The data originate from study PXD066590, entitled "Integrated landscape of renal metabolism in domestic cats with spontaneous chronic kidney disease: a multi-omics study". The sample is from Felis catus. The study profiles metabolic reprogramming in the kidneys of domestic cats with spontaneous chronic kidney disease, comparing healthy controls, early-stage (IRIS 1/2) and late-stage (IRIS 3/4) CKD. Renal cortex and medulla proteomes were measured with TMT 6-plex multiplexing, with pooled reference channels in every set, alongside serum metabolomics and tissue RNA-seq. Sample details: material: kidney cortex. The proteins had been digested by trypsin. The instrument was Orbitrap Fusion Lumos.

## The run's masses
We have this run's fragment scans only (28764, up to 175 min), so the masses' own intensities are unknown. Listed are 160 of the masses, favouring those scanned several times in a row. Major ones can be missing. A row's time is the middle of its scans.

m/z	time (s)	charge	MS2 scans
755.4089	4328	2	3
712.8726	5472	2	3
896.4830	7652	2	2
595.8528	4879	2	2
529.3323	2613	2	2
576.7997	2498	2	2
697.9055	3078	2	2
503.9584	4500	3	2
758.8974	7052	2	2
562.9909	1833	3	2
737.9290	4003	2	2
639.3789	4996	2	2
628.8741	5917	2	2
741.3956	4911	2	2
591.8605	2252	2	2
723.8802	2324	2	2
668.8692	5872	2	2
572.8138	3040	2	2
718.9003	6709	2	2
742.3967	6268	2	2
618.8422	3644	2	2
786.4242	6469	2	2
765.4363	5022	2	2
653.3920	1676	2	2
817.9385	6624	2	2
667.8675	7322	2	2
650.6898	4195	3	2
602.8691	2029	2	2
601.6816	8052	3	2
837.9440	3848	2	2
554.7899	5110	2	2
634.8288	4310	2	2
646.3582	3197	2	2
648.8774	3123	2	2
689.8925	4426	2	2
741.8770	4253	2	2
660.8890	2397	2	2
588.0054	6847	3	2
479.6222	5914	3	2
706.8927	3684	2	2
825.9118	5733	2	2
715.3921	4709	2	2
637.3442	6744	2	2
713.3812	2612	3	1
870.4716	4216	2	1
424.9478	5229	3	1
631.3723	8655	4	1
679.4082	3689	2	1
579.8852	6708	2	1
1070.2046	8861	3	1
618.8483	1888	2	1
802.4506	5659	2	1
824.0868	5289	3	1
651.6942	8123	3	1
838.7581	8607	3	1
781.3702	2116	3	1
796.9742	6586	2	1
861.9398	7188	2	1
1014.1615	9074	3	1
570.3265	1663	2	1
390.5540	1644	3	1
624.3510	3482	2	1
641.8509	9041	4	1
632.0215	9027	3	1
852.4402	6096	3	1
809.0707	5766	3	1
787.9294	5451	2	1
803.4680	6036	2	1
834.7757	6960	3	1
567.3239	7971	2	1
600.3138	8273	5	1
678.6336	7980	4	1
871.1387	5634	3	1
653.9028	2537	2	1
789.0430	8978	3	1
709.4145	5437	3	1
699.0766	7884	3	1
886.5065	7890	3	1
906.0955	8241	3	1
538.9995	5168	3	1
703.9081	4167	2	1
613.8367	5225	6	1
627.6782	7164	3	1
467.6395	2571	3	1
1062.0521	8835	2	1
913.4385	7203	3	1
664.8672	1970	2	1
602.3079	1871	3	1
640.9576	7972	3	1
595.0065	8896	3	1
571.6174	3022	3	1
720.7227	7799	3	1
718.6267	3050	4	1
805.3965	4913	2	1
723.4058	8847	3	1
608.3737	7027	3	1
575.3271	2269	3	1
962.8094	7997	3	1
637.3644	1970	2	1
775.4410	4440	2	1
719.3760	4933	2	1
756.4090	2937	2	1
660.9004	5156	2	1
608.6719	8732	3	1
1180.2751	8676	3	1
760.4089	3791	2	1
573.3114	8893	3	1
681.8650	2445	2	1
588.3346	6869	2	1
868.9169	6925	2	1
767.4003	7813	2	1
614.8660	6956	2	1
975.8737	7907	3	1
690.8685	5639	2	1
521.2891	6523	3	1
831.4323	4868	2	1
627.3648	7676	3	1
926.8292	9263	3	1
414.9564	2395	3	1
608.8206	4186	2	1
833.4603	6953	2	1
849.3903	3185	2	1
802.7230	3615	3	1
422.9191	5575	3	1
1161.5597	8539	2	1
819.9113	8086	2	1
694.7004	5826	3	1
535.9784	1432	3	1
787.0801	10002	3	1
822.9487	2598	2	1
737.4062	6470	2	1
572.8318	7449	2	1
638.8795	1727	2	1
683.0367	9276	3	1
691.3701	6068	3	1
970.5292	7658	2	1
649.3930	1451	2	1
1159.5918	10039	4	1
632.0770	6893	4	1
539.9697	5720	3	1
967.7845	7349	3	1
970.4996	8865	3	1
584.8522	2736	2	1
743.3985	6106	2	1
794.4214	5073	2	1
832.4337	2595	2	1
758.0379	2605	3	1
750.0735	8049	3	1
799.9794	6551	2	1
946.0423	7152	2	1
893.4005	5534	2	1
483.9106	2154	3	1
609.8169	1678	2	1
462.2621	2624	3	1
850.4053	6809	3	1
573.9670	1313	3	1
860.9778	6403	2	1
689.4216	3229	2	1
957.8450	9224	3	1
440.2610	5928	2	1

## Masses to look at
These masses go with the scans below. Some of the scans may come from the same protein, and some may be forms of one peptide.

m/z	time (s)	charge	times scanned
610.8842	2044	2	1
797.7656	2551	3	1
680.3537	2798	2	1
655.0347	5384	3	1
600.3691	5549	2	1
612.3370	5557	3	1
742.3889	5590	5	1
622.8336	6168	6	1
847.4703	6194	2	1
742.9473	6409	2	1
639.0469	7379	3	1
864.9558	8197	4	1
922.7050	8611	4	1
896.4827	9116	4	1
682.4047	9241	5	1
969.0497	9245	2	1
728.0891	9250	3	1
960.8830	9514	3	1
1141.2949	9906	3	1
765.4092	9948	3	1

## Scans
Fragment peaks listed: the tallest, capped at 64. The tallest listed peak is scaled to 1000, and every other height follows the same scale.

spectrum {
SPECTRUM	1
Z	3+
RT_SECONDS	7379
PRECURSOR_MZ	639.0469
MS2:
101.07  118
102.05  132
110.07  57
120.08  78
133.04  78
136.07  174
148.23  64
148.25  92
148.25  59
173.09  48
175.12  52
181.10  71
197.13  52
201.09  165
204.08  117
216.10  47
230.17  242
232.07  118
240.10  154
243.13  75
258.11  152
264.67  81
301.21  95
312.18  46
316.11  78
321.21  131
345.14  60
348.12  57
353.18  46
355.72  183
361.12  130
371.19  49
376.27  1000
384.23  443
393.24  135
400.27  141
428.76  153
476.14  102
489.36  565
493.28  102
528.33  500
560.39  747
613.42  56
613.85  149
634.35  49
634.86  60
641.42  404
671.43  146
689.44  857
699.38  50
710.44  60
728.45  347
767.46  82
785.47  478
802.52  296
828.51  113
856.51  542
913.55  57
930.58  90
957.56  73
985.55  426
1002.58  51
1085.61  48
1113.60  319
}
Possible peptides: {"(tmt)-AVQLSGAEQLEALK(tmt)": "99%"}
Protein: COP9 signalosome complex subunit 4 (COPS4, A0ABI7Y5P5)
Peak annotations: y1 = 376.27, y4 = 689.44, y3 = 560.39, y2 = 489.36, b7 = 856.51, b3 = 528.33, b6 = 785.47, b8 = 985.55, b4 = 641.42, b5 = 728.45, b9 = 1113.60, y5 = 802.52, whole tag = 230.17, internal AE = 201.09, internal EQ-H2O = 240.10, internal EQ = 258.11, y4-H2O = 671.43, b2 = 400.27, imm(E) = 102.05, imm(Q) = 101.07, a7 = 828.51, b1 = 301.21, y6 = 930.58, b6-H2O = 767.46, internal LE = 243.13, a8 = 957.56, b5-H2O = 710.44, internal SGAE = 345.14, y6-NH3 = 913.55, a4 = 613.42, internal EQL = 371.19, a9 = 1085.61, internal AE-CO = 173.09, internal SGA = 216.10, internal EQL-H2O = 353.18

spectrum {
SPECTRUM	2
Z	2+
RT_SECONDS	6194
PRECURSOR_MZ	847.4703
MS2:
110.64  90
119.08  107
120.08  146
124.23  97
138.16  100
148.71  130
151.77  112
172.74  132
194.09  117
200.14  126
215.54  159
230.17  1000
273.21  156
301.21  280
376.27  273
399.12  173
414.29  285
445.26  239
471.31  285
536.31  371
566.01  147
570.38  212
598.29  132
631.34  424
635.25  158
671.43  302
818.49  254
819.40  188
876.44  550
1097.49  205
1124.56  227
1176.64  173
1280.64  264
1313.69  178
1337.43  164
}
Possible peptides: {"(tmt)-AIGVTFPQDK(tmt)C(cam)": "99%"}
Protein: Trans-1,2-dihydrobenzene-1,2-diol dehydrogenase (BAX, A0ABI7Y8B6)
Peak annotations: whole tag = 230.17, y5 = 876.44, y2 = 536.31, b5 = 671.43, b2 = 414.29, b3 = 471.31, b1 = 301.21, y9 = 1280.64, b6 = 818.49, y7 = 1124.56, b4 = 570.38, a1 = 273.21, imm(F) = 120.08

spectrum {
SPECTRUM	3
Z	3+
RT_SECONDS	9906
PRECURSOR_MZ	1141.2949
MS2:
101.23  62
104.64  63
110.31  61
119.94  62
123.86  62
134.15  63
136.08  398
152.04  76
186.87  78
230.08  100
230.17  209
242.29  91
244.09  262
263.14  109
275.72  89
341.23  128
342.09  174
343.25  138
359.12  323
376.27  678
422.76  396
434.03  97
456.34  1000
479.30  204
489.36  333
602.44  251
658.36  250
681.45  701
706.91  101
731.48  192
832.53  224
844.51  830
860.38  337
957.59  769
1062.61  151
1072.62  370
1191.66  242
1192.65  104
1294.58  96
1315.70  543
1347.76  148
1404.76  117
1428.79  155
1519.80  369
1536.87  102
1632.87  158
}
Possible peptides: {"(tmt)-LLPQYLDQDLYVVIN(deam)GGVEETTELLK(tmt)": "90%"}
Protein: Aldehyde dehydrogenase (ALDH3A2, A0ABI7XY13)
Peak annotations: b2 = 456.34, b5 = 844.51, b6 = 957.59, b4 = 681.45, y1 = 376.27, b9 = 1315.70, imm(Y) = 136.08, b7 = 1072.62, y12 = 1519.80, y2 = 489.36, internal DQD = 359.12, internal DQ = 244.09, y3 = 602.44, y8 = 1191.66, y5 = 832.53, whole tag = 230.17, y4 = 731.48, y13 = 1632.87, b10 = 1428.79, y7 = 1062.61, y10 = 1347.76, b1 = 343.25, y11 = 1404.76, internal YV = 263.14, internal N(deam)GG = 230.08

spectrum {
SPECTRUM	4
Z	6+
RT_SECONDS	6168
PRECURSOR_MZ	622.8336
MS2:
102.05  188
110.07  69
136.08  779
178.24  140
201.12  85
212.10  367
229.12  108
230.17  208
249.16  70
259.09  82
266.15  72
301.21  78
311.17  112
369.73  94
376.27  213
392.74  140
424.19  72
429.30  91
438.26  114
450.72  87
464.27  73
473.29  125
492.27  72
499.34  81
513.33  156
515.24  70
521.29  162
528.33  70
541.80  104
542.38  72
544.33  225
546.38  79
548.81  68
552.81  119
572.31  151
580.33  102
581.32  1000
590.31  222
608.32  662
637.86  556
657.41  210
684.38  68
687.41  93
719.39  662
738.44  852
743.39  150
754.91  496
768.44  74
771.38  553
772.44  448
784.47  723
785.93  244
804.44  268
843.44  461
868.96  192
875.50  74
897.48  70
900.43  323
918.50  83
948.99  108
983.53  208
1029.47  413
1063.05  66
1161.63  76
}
Possible peptides: {"(tmt)-AYGSYEELAK(tmt)DPNVEVAYIGTQHPQHK(tmt)": "99%"}
Protein: Trans-1,2-dihydrobenzene-1,2-diol dehydrogenase (BAX, A0ABI7Y8B6)
Peak annotations: y8 2+ = 581.32, y4 = 738.44, imm(Y) = 136.08, b4 = 608.32, y10 2+ = 719.39, y9 2+ = 637.86, b5 = 771.38, y11 2+ = 754.91, b11 2+ = 843.44, b7 = 1029.47, internal PN = 212.10, b6 = 900.43, y12 2+ = 804.44, b10 2+ = 785.93, internal AK(tmt)D = 544.33, b4-H2O = 590.31, y1 = 376.27, internal LAK(tmt)D = 657.41, whole tag = 230.17, y13 2+ = 868.96, imm(E) = 102.05, b3 = 521.29, y2 = 513.33, y8-H2O 2+ = 572.31, a5 = 743.39, internal K(tmt)D = 473.29, y7 2+ = 552.81, y5 2+ = 438.26, internal PNV = 311.17, internal VE = 229.12, b13 2+ = 948.99, a4 = 580.33, y4 2+ = 369.73, internal AK(tmt) = 429.30, internal VE-CO = 201.12, y14 2+ = 918.50, internal EE = 259.09, b1 = 301.21, y8 = 1161.63, y5 = 875.50, b2 = 464.27, internal GTQH = 424.19, internal LAK(tmt) = 542.38, imm(H) = 110.07, internal K(tmt)DPN = 684.38, b15 2+ = 1063.05

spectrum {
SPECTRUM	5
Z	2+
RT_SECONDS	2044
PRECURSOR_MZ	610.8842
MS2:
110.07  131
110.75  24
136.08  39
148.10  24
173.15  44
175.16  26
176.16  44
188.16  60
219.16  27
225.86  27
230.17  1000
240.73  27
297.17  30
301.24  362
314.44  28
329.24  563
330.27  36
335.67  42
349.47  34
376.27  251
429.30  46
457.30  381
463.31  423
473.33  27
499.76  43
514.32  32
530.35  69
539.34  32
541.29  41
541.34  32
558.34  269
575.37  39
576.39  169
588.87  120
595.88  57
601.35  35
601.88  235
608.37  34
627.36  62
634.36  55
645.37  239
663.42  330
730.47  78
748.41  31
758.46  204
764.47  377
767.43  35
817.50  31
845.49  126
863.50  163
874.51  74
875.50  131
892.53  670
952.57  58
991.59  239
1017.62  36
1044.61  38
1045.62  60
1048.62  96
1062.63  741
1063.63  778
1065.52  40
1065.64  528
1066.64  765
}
Possible peptides: {"(tmt)-VQTSISK(tmt)": "99%"}
Protein: C4a anaphylatoxin (A0ABI7YU38)
Peak annotations: whole tag = 230.17, y6 = 892.53, b1 = 329.24, y2 = 463.31, b2 = 457.30, y5 = 764.47, a1 = 301.24, y4 = 663.42, b3 = 558.34, y1 = 376.27, b4 = 645.37, prec-H2O 2+ = 601.88, b5 = 758.46, y3 = 576.39, y6-NH3 = 875.50, b6 = 845.49, a5 = 730.47, y6-H2O = 874.51, a3 = 530.35, b4-H2O = 627.36, a2 = 429.30

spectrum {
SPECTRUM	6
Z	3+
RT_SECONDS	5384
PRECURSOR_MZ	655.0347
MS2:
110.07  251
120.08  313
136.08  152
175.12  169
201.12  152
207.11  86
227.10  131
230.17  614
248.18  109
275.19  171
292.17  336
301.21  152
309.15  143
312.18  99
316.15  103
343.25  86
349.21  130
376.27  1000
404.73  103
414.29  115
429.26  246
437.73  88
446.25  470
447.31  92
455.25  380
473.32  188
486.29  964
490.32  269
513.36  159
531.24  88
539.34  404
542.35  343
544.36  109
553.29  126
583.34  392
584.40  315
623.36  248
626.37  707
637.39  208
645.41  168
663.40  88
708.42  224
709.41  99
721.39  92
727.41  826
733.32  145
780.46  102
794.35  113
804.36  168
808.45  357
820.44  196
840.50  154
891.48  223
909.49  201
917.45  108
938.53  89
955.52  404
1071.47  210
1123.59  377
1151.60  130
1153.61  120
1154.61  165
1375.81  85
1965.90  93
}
Possible peptides: {"(tmt)-AQGPPQTVDITSYK(tmt)": "99%"}
Protein: RAB20, member RAS oncogene family (RAB20, A0ABI7WH32)
Peak annotations: y1 = 376.27, b3 = 486.29, y4 = 727.41, y3 = 626.37, whole tag = 230.17, y2 = 539.34, y6 = 955.52, b4 = 583.34, b9 = 1123.59, b6 = 808.45, b2 = 429.26, b7-H2O = 891.48, b7 = 909.49, y5 = 840.50, b1 = 301.21, imm(Y) = 136.08, internal TV = 201.12, internal TVD = 316.15, a6 = 780.46, y4-H2O = 709.41

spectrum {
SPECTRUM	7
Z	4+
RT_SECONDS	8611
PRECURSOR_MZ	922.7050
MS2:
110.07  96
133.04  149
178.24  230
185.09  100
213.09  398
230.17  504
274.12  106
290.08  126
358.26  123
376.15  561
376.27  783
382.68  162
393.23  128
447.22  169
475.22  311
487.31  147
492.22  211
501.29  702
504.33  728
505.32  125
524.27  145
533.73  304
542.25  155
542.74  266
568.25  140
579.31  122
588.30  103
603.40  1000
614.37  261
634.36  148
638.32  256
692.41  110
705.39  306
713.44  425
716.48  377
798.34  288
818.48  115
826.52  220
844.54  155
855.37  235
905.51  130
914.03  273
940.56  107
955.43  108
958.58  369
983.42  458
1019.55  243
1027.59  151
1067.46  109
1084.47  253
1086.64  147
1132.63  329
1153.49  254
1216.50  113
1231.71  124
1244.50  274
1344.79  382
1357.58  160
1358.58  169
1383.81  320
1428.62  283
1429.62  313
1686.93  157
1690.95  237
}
Possible peptides: {"(tmt)-YMNC(cam)GQTC(cam)IAPDYVLC(cam)EPSLQNQIVQK(tmt)": "99%"}
Protein: Aldehyde dehydrogenase (ALDH3A2, A0ABI7XY13)
Peak annotations: y3 = 603.40, y1 = 376.27, y2 = 504.33, internal PDY = 376.15, whole tag = 230.17, b6 = 983.42, internal PD = 213.09, y4 = 716.48, y6 = 958.58, y10 = 1383.81, b10 isotope = 1429.62, internal PDYV = 475.22, b4 = 798.34, b10 = 1428.62, b8 = 1244.50, b3 = 638.32, b7 = 1084.47, b5 = 855.37, b9 isotope = 1358.58, b9 = 1357.58, y5 = 844.54, imm(C(cam)) = 133.04, y2-NH3 = 487.31, y7 = 1086.64, b2 = 524.27, b1 = 393.23, internal C(cam)E = 290.08, y1-H2O = 358.26, a8 = 1216.50, y10 2+ = 692.41, a6 = 955.43, internal C(cam)I = 274.12, internal PDYVL = 588.30, internal PS = 185.09

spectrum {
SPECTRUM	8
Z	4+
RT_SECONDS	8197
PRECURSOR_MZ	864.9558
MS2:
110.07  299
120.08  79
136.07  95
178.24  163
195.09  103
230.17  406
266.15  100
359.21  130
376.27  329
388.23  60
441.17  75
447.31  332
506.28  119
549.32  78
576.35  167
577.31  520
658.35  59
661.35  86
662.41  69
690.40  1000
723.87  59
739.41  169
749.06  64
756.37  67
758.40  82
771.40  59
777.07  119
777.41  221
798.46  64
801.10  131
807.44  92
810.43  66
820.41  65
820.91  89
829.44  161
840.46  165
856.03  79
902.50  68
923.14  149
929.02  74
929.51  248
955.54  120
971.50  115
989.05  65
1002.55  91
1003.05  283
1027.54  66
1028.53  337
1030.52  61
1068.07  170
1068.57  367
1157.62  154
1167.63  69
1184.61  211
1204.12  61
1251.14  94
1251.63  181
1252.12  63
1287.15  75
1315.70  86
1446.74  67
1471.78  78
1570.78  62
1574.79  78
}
Possible peptides: {"(tmt)-EFALPPAPGK(tmt)EFN(deam)FMHGVGMTYEAK(tmt)": "60%", "(tmt)-EFALPPAPGK(tmt)EFNFMHGVGMTYEAK(tmt) isolated at M+1": "35%"}
A deamidated peptide is hard to tell from a heavier isotope of the unmodified one.
Protein: Trans-1,2-dihydrobenzene-1,2-diol dehydrogenase (BAX, A0ABI7Y8B6)
Peak annotations (first sequence): b4 = 690.40, b3 = 577.31, whole tag = 230.17, b15 2+ = 1068.57, y7 = 1028.53, y2 = 447.31, y1 = 376.27, imm(H) = 110.07, b14 2+ = 1003.05, b13 2+ = 929.51, b17 3+ = 777.41, y9 = 1184.61, y18 2+ = 1251.63, y4 = 739.41, y3 = 576.35, y5 = 840.46, b19 3+ = 829.44, y21 3+ = 923.14, b1 = 359.21, b7 = 955.54, b2 = 506.28, y6 = 971.50, internal HG = 195.09, internal PPA = 266.15, imm(Y) = 136.07, y10 2+ = 661.35, b16 3+ = 758.40, imm(F) = 120.08, a3 = 549.32, y19 2+ = 1287.15, a4 = 662.41, b18 3+ = 810.43, b11 2+ = 798.46

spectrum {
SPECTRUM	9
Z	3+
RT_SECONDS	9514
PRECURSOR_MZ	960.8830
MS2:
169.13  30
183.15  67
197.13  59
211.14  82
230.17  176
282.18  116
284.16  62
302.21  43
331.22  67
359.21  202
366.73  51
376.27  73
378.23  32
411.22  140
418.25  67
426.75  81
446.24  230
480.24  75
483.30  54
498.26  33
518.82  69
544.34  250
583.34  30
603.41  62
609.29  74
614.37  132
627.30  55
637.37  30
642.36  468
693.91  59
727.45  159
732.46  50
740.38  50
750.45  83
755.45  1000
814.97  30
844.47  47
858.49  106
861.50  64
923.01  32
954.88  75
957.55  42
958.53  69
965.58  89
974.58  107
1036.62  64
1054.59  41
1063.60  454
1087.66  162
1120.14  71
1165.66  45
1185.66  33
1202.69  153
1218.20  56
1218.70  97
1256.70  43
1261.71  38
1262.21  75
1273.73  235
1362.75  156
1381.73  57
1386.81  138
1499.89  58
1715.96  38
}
Possible peptides: {"(tmt)-ESPVIPLAESELLADILEEARK(tmt)": "99%"}
Protein: Trans-1,2-dihydrobenzene-1,2-diol dehydrogenase (BAX, A0ABI7Y8B6)
Peak annotations: b5 = 755.45, b4 = 642.36, y17 2+ = 1063.60, y7 2+ = 544.34, y9 = 1273.73, b2 = 446.24, b1 = 359.21, whole tag = 230.17, y7 = 1087.66, a5 = 727.45, y8 = 1202.69, internal PLAE = 411.22, y10 = 1386.81, a4 = 614.37, internal PLA = 282.18, y6 = 974.58, y13 2+ = 858.49, y20 2+ isotope = 1218.70, b7 = 965.58, y11 2+ = 750.45, internal IP = 211.14, prec-H2O 3+ = 954.88, y21 2+ isotope = 1262.21, y1 = 376.27, y18 2+ = 1120.14, y15 2+ = 958.53, a1 = 331.22, internal IP-CO = 183.15, a2 = 418.25, y5 = 861.50, b8 = 1036.62, internal SPV = 284.16, y3 = 603.41, internal PV = 197.13, y10 2+ = 693.91, y11 = 1499.89, b11 = 1381.73, y20 2+ = 1218.20, internal PLAESE = 627.30, y4 2+ = 366.73, y4 = 732.46, y5-NH3 = 844.47, b9 = 1165.66, y3 2+ = 302.21, y9-NH3 = 1256.70, y6-NH3 = 957.55, y17-H2O 2+ = 1054.59, y13 = 1715.96, y21 2+ = 1261.71, y8-NH3 = 1185.66, internal PLAES = 498.26, y14 2+ = 923.01, y9 2+ = 637.37, internal PV-CO = 169.13, y12 2+ = 814.97

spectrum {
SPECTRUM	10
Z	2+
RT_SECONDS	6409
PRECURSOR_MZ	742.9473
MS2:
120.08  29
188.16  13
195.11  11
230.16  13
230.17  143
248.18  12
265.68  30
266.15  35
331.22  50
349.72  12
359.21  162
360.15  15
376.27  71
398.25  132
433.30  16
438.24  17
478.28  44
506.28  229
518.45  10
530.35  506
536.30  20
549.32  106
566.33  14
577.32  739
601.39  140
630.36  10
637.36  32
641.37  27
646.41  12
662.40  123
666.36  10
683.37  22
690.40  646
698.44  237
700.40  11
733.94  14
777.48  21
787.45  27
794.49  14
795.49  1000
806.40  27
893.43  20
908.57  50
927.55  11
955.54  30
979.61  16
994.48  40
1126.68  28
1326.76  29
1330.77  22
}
Possible peptides: {"(tmt)-EFALPPAPGK(tmt)": "99%"}
Protein: Trans-1,2-dihydrobenzene-1,2-diol dehydrogenase (BAX, A0ABI7Y8B6)
Peak annotations: y6 = 795.49, b3 = 577.32, b4 = 690.40, y3 = 530.35, y5 = 698.44, b2 = 506.28, b1 = 359.21, whole tag = 230.17, y4 = 601.39, y6 2+ = 398.25, a4 = 662.40, a3 = 549.32, y1 = 376.27, y7 = 908.57, a1 = 331.22, a2 = 478.28, internal PPA = 266.15, b7 = 955.54, imm(F) = 120.08, y9 = 1126.68, b5 = 787.45, y2 = 433.30, y8 = 979.61, prec-H2O 2+ = 733.94, y5 2+ = 349.72, internal PP = 195.11, a7 = 927.55

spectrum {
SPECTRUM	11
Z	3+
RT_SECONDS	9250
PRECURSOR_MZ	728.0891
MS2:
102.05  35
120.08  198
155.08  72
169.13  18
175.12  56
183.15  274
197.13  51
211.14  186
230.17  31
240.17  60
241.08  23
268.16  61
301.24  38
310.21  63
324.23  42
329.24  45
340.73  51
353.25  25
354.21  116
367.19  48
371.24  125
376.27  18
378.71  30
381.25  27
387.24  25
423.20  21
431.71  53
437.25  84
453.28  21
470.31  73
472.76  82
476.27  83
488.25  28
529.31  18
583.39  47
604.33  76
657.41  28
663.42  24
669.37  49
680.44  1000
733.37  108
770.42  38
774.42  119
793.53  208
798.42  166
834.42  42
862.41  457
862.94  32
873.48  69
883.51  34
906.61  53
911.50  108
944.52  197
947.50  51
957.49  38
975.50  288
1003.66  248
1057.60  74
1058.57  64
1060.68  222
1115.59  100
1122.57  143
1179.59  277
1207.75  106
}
Possible peptides: {"(tmt)-VM(ox)QEEIFGPILPIVPVR": "99%"}
Protein: Aldehyde dehydrogenase (ALDH3A2, A0ABI7XY13)
Peak annotations: y6 = 680.44, b5 = 862.41, b6 = 975.50, b8 = 1179.59, internal PI-CO = 183.15, y9 = 1003.66, y10 = 1060.68, y7 = 793.53, imm(F) = 120.08, internal PI = 211.14, b5-CH4SO = 798.42, b7 = 1122.57, y3 = 371.24, y3-NH3 = 354.21, b4 = 733.37, b6-CH4SO = 911.50, y11 = 1207.75, b8-CH4SO = 1115.59, b2 = 476.27, b3 = 604.33, y4 = 470.31, internal GP = 155.08, b7-CH4SO = 1058.57, internal PIV = 310.21, internal GPI = 268.16, y1 = 175.12, y8 = 906.61, y6 2+ = 340.73, a6 = 947.50, internal VP = 197.13, b4-CH4SO = 669.37, y5 = 583.39, b1 = 329.24, internal PIL = 324.23, a5 = 834.42, a1 = 301.24, b6-H2O = 957.49, imm(E) = 102.05, whole tag = 230.17, internal GPIL = 381.25, y6-NH3 = 663.42, y4-NH3 = 453.28, internal VP-CO = 169.13

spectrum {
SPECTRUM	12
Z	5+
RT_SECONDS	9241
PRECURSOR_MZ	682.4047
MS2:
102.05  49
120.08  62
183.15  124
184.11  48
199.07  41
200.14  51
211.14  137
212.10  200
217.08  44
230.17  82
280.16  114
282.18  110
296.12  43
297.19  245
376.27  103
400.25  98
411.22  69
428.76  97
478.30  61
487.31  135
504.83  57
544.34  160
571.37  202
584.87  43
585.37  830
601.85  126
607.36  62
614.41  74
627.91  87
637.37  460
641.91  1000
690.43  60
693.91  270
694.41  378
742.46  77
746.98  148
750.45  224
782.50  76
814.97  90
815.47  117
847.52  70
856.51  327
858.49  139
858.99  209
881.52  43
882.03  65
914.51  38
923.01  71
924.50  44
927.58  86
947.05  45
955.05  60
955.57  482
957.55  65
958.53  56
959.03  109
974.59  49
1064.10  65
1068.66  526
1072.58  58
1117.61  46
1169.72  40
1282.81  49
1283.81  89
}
Compared with scan 9, the neutral mass is about 527.36 Da heavier. The peaks in common include that scan's y7 2+, y9 2+, y10 2+, y11 2+, y12 2+, y13 2+, y14 2+ and y15 2+. Shifted by that mass: that scan's b4 to 1169.72 (b7 here), b5 to 1282.81 (b8 here).
Possible peptides: {"(tmt)-GLK(tmt)ESPVIPLAESELLADILEEARK(tmt)": "99%"}
Protein: Trans-1,2-dihydrobenzene-1,2-diol dehydrogenase (BAX, A0ABI7Y8B6)
Peak annotations: b8 2+ = 641.91, b7 2+ = 585.37, y9 2+ = 637.37, y10 2+ isotope = 694.41, y10 2+ = 693.91, y11 2+ = 750.45, y13 2+ isotope = 858.99, y7 2+ = 544.34, b10 2+ = 746.98, y13 2+ = 858.49, internal IP = 211.14, b5 2+ = 487.31, y8 2+ = 601.85, internal IP-CO = 183.15, y12 2+ isotope = 815.47, internal PLA = 282.18, y15 2+ isotope = 959.03, y1 = 376.27, y12 2+ = 814.97, whole tag = 230.17, b11 2+ = 782.50, y14 2+ = 923.01, internal PLAE = 411.22, y6-NH3 = 957.55, b13-H2O 2+ isotope = 882.03, b14 2+ = 955.05, b9 2+ = 690.43, y15 2+ = 958.53, b8 = 1282.81, imm(E) = 102.05, y6 = 974.59, internal ES = 217.08, b13-H2O 2+ = 881.52, internal ES-H2O = 199.07, b7 = 1169.72

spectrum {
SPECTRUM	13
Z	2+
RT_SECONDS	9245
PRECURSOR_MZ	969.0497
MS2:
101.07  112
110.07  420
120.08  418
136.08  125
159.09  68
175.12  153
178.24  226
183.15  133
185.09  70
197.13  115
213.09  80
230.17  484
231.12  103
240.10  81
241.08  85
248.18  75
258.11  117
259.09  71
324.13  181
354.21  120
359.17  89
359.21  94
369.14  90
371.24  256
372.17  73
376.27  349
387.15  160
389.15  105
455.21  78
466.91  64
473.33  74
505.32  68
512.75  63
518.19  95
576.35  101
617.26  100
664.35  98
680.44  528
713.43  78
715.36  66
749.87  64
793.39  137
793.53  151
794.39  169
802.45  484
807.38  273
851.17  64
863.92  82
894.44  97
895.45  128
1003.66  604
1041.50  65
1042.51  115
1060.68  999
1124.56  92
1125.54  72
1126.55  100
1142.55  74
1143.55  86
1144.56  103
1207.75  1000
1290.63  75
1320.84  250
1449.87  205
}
Against scan 11, the neutral mass is about 245.16 Da lighter. Shared peaks include that scan's y1, y3, y6, y7, y9, y10 and y11. Moved by the same mass: scan 11's b2 to 231.12, b3 to 359.17, b5 to 617.26.
Possible peptides: {"VMQEEIFGPILPIVPVR": "99%"}
Protein: Aldehyde dehydrogenase (ALDH3A2, A0ABI7XY13)
Peak annotations: y11 = 1207.75, y10 = 1060.68, y9 = 1003.66, y6 = 680.44, imm(F) = 120.08, y3 = 371.24, y12 = 1320.84, y13 = 1449.87, internal QEE = 387.15, y1 = 175.12, y7 = 793.53, y3-NH3 = 354.21, internal QE = 258.11, internal VP = 197.13, imm(Q) = 101.07, internal MQE = 389.15, b2 = 231.12, b10 = 1144.56, b5 = 617.26, b10-H2O = 1126.55, internal MQEE = 518.19, internal QEE-H2O = 369.14, b3 = 359.17, internal EE-H2O = 241.08, internal QE-H2O = 240.10, internal EEI = 372.17, internal EE = 259.09

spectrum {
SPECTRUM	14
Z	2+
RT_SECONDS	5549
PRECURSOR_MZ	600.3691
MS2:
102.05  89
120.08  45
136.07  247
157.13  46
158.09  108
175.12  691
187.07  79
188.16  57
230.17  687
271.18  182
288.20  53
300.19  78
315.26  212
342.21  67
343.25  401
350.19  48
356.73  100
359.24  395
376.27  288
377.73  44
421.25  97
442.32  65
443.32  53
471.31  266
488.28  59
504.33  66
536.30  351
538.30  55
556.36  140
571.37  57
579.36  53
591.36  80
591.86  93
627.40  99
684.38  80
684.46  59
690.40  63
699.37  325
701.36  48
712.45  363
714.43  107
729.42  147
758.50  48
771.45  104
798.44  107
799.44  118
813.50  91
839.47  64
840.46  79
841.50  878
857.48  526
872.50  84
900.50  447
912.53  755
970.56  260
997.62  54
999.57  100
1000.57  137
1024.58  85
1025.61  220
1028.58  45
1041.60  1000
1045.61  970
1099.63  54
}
Possible peptides: {"(tmt)-LQQLEALR": "95%", "(tmt)-IQQLEALR": "5%"}
These differ only by I and L, which have the same mass.
Protein: Aldehyde dehydrogenase (ALDH3A2, A0ABI7XY13)
Peak annotations (first sequence): b5 = 841.50, b6 = 912.53, y1 = 175.12, whole tag = 230.17, y7 = 857.48, b1 = 343.25, y3 = 359.24, b4 = 712.45, b2 = 471.31, b7 = 1025.61, a1 = 315.26, y2-NH3 = 271.18, y6 = 729.42, y1-NH3 = 158.09, prec-NH3 2+ = 591.86, a5 = 813.50, imm(E) = 102.05, prec-H2O 2+ = 591.36, y7-NH3 = 840.46, y3-NH3 = 342.21, y7-H2O = 839.47, y4 = 488.28, a4 = 684.46, a3 = 571.37, a7 = 997.62, y2 = 288.20, a2 = 443.32

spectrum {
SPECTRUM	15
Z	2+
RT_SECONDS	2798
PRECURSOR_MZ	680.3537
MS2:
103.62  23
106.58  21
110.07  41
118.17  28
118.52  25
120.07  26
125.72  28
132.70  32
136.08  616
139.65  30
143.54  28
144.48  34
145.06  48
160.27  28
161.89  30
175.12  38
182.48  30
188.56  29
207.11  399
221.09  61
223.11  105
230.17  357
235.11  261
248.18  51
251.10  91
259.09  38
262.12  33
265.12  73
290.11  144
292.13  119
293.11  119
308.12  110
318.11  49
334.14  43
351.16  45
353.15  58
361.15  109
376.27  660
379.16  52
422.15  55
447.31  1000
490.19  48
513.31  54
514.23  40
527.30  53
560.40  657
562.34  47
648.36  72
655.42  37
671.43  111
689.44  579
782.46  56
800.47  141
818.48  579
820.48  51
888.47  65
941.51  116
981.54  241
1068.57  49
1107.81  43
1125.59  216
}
Possible peptides: {"AYGSYEELAK(tmt)": "99%"}
Protein: Trans-1,2-dihydrobenzene-1,2-diol dehydrogenase (BAX, A0ABI7Y8B6)
Peak annotations: y2 = 447.31, y1 = 376.27, y3 = 560.40, imm(Y) = 136.08, y5 = 818.48, y4 = 689.44, a2 = 207.11, whole tag = 230.17, b2 = 235.11, y6 = 981.54, y8 = 1125.59, internal YGS-H2O = 290.11, y5-H2O = 800.47, internal YE = 293.11, b3 = 292.13, y4-H2O = 671.43, internal YGS = 308.12, b4-H2O = 361.15, internal SY-CO = 223.11, internal SY = 251.10, internal YE-CO = 265.12, internal YG = 221.09, internal YEE = 422.15, b4 = 379.16, y7 = 1068.57, internal GS = 145.06, a4 = 351.16, internal EE = 259.09

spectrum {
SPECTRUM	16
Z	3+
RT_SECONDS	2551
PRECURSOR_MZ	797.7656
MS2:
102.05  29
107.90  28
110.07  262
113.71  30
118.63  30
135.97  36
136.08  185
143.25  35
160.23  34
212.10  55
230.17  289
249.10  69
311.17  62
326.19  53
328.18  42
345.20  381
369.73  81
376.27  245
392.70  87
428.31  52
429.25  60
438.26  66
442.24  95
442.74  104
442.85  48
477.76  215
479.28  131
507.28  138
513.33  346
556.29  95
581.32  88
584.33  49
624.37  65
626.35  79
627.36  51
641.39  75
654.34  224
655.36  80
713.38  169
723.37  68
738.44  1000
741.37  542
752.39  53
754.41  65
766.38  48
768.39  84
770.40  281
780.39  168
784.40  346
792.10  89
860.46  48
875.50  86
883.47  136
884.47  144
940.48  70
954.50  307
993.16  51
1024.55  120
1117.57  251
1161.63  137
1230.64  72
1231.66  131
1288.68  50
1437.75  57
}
Compared with scan 4, this peptide measures about 1340.68 Da lighter. Recurring here: scan 4's y1, y2, y4, y4 2+, y5, y5 2+, y8 and y8 2+.
Possible peptides: {"(tmt)-DPNVEVAYIGTQHPQHK(tmt)": "99%"}
Protein: Trans-1,2-dihydrobenzene-1,2-diol dehydrogenase (BAX, A0ABI7Y8B6)
Peak annotations: y4 = 738.44, b1 = 345.20, b5 = 784.40, y2 = 513.33, b7 = 954.50, whole tag = 230.17, imm(H) = 110.07, b8 = 1117.57, y1 = 376.27, imm(Y) = 136.08, b6 isotope = 884.47, y8 = 1161.63, b6 = 883.47, b3 = 556.29, y8 2+ = 581.32, y5 = 875.50, y4 2+ = 369.73, b4 = 655.36, y3 = 641.39, b9 = 1230.64, y5 2+ = 438.26, y3-NH3 = 624.37, internal PNV = 311.17, internal PN = 212.10, a4 = 627.36, b5-H2O = 766.38, y13-NH3 2+ = 860.46, imm(E) = 102.05

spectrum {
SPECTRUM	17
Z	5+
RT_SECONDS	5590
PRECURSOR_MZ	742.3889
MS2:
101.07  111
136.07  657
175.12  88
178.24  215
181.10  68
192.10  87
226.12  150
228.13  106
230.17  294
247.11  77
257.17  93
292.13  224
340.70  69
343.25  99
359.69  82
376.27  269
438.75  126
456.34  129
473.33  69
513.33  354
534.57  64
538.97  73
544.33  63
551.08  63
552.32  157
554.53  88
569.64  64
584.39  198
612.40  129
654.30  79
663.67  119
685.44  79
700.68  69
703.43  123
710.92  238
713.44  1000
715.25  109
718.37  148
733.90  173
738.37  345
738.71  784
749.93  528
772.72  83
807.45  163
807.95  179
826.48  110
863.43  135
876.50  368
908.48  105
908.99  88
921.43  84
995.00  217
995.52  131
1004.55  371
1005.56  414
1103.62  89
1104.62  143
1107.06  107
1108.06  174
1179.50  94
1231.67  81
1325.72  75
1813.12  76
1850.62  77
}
Possible peptides: {"(tmt)-ILQEYQVQYTPQGDSDN(deam)GK(tmt)ENQTVHK(tmt)": "85%", "none of these": "15%"}
Protein: glutaminase (GLS, A0ABI7ZHV7)
Peak annotations: b4 = 713.44, y16 3+ isotope = 738.71, imm(Y) = 136.07, y9 2+ = 749.93, b6 isotope = 1005.56, b6 = 1004.55, b5 = 876.50, y2 = 513.33, y16 3+ = 738.37, whole tag = 230.17, y1 = 376.27, internal YQ = 292.13, b3 = 584.39, y10 2+ isotope = 807.95, y10 2+ = 807.45, internal PQ = 226.12, b2 = 456.34, y3 = 612.40, imm(Q) = 101.07, y16 2+ = 1107.06, internal QV = 228.13, y12 2+ = 908.48, b1 = 343.25, y2 2+ = 257.17, b7 = 1103.62, b8 = 1231.67, a4 = 685.44, internal GK(tmt)E = 544.33

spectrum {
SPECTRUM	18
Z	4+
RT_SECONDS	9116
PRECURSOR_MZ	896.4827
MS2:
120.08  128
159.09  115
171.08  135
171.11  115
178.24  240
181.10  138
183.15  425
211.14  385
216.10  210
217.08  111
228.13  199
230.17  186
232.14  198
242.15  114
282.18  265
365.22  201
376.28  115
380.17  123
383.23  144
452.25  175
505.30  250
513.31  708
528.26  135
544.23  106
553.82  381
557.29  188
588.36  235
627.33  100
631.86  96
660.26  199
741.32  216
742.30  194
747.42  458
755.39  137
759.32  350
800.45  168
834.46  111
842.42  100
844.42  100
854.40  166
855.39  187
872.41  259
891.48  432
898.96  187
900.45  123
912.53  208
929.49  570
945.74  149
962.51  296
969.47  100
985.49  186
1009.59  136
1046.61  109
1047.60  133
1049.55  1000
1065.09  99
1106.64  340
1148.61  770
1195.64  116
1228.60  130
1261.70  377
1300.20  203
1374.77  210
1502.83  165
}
Possible peptides: {"NTDGSGQVIIPIATSPTISEVQLLVSAGSPHPAIGR": "99%"}
Protein: C4a anaphylatoxin (A0ABI7YU38)
Peak annotations: y11 = 1049.55, y12 = 1148.61, y5 = 513.31, y7 = 747.42, y9 = 891.48, internal IP-CO = 183.15, internal IP = 211.14, y13 = 1261.70, b8 = 759.32, y10 = 962.51, internal PIA = 282.18, b9 = 872.41, b8-H2O = 741.32, b2 = 216.10, y14 = 1374.77, internal QV = 228.13, b7 = 660.26, y2 = 232.14, b8-NH3 = 742.30, b9-NH3 = 855.39, b10 = 985.49, b9-H2O = 854.40, y15 = 1502.83, internal PIAT = 383.23, internal PTISE = 528.26, b12 = 1195.64, internal IG = 171.11, internal QL = 242.15, y8 = 834.46, internal TD = 217.08, a9 = 844.42, internal PTISEV = 627.33, y21 2+ = 1065.09

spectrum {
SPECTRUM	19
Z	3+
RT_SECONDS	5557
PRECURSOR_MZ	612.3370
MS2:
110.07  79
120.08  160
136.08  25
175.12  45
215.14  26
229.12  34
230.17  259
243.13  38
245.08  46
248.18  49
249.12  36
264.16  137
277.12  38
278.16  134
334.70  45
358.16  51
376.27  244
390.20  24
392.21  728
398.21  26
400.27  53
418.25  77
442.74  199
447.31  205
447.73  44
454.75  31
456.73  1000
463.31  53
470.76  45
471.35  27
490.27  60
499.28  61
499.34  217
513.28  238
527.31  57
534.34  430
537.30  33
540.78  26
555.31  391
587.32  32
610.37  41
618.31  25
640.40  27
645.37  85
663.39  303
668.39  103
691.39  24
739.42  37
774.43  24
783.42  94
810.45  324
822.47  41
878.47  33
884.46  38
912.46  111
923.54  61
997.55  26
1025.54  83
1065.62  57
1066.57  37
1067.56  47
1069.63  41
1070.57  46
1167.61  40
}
Possible peptides: {"(tmt)-TSHIDELFESAK(tmt)": "99%"}
Protein: glutaminase (GLS, A0ABI7ZHV7)
Peak annotations: b6 2+ = 456.73, b5 2+ = 392.21, y3 = 534.34, b3 = 555.31, y5 = 810.45, y4 = 663.39, whole tag = 230.17, y1 = 376.27, b7 2+ = 513.28, y2 = 447.31, imm(F) = 120.08, b3 2+ = 278.16, b6 = 912.46, b4 = 668.39, b5 = 783.42, y4-H2O = 645.37, b7 = 1025.54, imm(H) = 110.07, b2 = 418.25, y6 = 923.54, a3 = 527.31, internal IDE = 358.16, internal DE = 245.08, b4 2+ = 334.70, b6-H2O 2+ = 447.73, y8 = 1167.61, internal EL = 243.13, internal FE = 277.12, a6 = 884.46, internal FE-CO = 249.12, internal ID = 229.12, b3-H2O = 537.30, internal EL-CO = 215.14, a7 = 997.55, internal ELF = 390.20

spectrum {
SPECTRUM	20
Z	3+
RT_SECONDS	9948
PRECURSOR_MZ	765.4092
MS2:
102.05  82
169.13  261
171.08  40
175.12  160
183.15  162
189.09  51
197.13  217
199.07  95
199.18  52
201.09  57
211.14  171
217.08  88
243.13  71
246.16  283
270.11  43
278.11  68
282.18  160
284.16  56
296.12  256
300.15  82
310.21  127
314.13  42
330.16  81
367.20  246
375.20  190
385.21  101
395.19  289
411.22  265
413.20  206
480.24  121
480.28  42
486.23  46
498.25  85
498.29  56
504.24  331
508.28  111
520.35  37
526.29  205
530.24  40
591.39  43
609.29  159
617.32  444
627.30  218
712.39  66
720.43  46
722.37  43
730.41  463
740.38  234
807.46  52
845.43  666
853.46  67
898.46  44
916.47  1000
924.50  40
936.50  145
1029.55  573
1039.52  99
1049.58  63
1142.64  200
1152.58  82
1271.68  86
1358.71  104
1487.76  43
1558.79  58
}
Possible peptides: {"ESPVIPLAESELLADILEEAR": "99%"}
Protein: Trans-1,2-dihydrobenzene-1,2-diol dehydrogenase (BAX, A0ABI7Y8B6)
Peak annotations: y8 = 916.47, y7 = 845.43, y9 = 1029.55, y6 = 730.41, y5 = 617.32, y4 = 504.24, b4-H2O = 395.19, y2 = 246.16, internal PLAE = 411.22, internal PV-CO = 169.13, b3-H2O = 296.12, internal PLAESE = 627.30, internal PV = 197.13, b4 = 413.20, b5 = 526.29, y10 = 1142.64, y3 = 375.20, internal IP = 211.14, internal IP-CO = 183.15, internal PLA = 282.18, y1 = 175.12, b9 = 936.50, internal PVI = 310.21, b5-H2O = 508.28, y12 = 1358.71, a4 = 385.21, b2-H2O = 199.07, b2 = 217.08, y11 = 1271.68, internal PLAES = 498.25, b11 = 1152.58, internal LAD = 300.15, a1 = 102.05, internal SEL = 330.16, internal EL = 243.13, y14 = 1558.79, internal AE = 201.09, internal SPV = 284.16, a5 = 498.29, b8 = 807.46, a2 = 189.09, y4-H2O = 486.23, y8-H2O = 898.46, y13 = 1487.76, internal PVIPLA = 591.39, b3 = 314.13, internal PVIPL = 520.35

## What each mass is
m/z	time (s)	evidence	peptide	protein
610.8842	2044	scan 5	(tmt)-VQTSISK(tmt)	C4a anaphylatoxin (A0ABI7YU38)
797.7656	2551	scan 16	(tmt)-DPNVEVAYIGTQHPQHK(tmt)	BAX
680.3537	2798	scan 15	AYGSYEELAK(tmt)	BAX
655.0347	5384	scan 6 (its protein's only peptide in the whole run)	(tmt)-AQGPPQTVDITSYK(tmt)	RAB20 (rests on one peptide)
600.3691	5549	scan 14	(tmt)-LQQLEALR	ALDH3A2
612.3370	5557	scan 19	(tmt)-TSHIDELFESAK(tmt)	GLS
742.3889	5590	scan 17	(tmt)-ILQEYQVQYTPQGDSDN(deam)GK(tmt)ENQTVHK(tmt)	GLS
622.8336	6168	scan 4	(tmt)-AYGSYEELAK(tmt)DPNVEVAYIGTQHPQHK(tmt)	BAX
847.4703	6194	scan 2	(tmt)-AIGVTFPQDK(tmt)C(cam)	BAX
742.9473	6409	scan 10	(tmt)-EFALPPAPGK(tmt)	BAX
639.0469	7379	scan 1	(tmt)-AVQLSGAEQLEALK(tmt)	COPS4
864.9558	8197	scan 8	(tmt)-EFALPPAPGK(tmt)EFN(deam)FMHGVGMTYEAK(tmt) (uncertain)	BAX
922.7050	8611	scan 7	(tmt)-YMNC(cam)GQTC(cam)IAPDYVLC(cam)EPSLQNQIVQK(tmt)	ALDH3A2
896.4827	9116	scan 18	NTDGSGQVIIPIATSPTISEVQLLVSAGSPHPAIGR	C4a anaphylatoxin (A0ABI7YU38)
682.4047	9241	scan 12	(tmt)-GLK(tmt)ESPVIPLAESELLADILEEARK(tmt)	BAX
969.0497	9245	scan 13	VMQEEIFGPILPIVPVR	ALDH3A2
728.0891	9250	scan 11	(tmt)-VM(ox)QEEIFGPILPIVPVR	ALDH3A2
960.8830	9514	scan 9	(tmt)-ESPVIPLAESELLADILEEARK(tmt)	BAX
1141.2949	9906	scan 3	(tmt)-LLPQYLDQDLYVVIN(deam)GGVEETTELLK(tmt)	ALDH3A2
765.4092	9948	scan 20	ESPVIPLAESELLADILEEAR	BAX

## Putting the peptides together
- Scans 2, 4, 8, 9, 10, 12, 15, 16 and 20: 9 peptides of Trans-1,2-dihydrobenzene-1,2-diol dehydrogenase (BAX, A0ABI7Y8B6). These scans cover residues 54-80, 267-291 and 300-335 of its 335 residues.
- Scans 3, 7, 11, 13 and 14: 4 peptides of Aldehyde dehydrogenase (ALDH3A2, A0ABI7XY13). These scans cover residues 24-31, 150-175, 234-260 and 327-343 of its 515 residues.
- Scans 5 and 18: 2 peptides of C4a anaphylatoxin (A0ABI7YU38). These scans cover residues 528-563 and 1272-1278 of its 1848 residues.
- Scans 17 and 19: 2 peptides of glutaminase (GLS, A0ABI7ZHV7). These scans cover residues 231-242 and 641-666 of its 672 residues.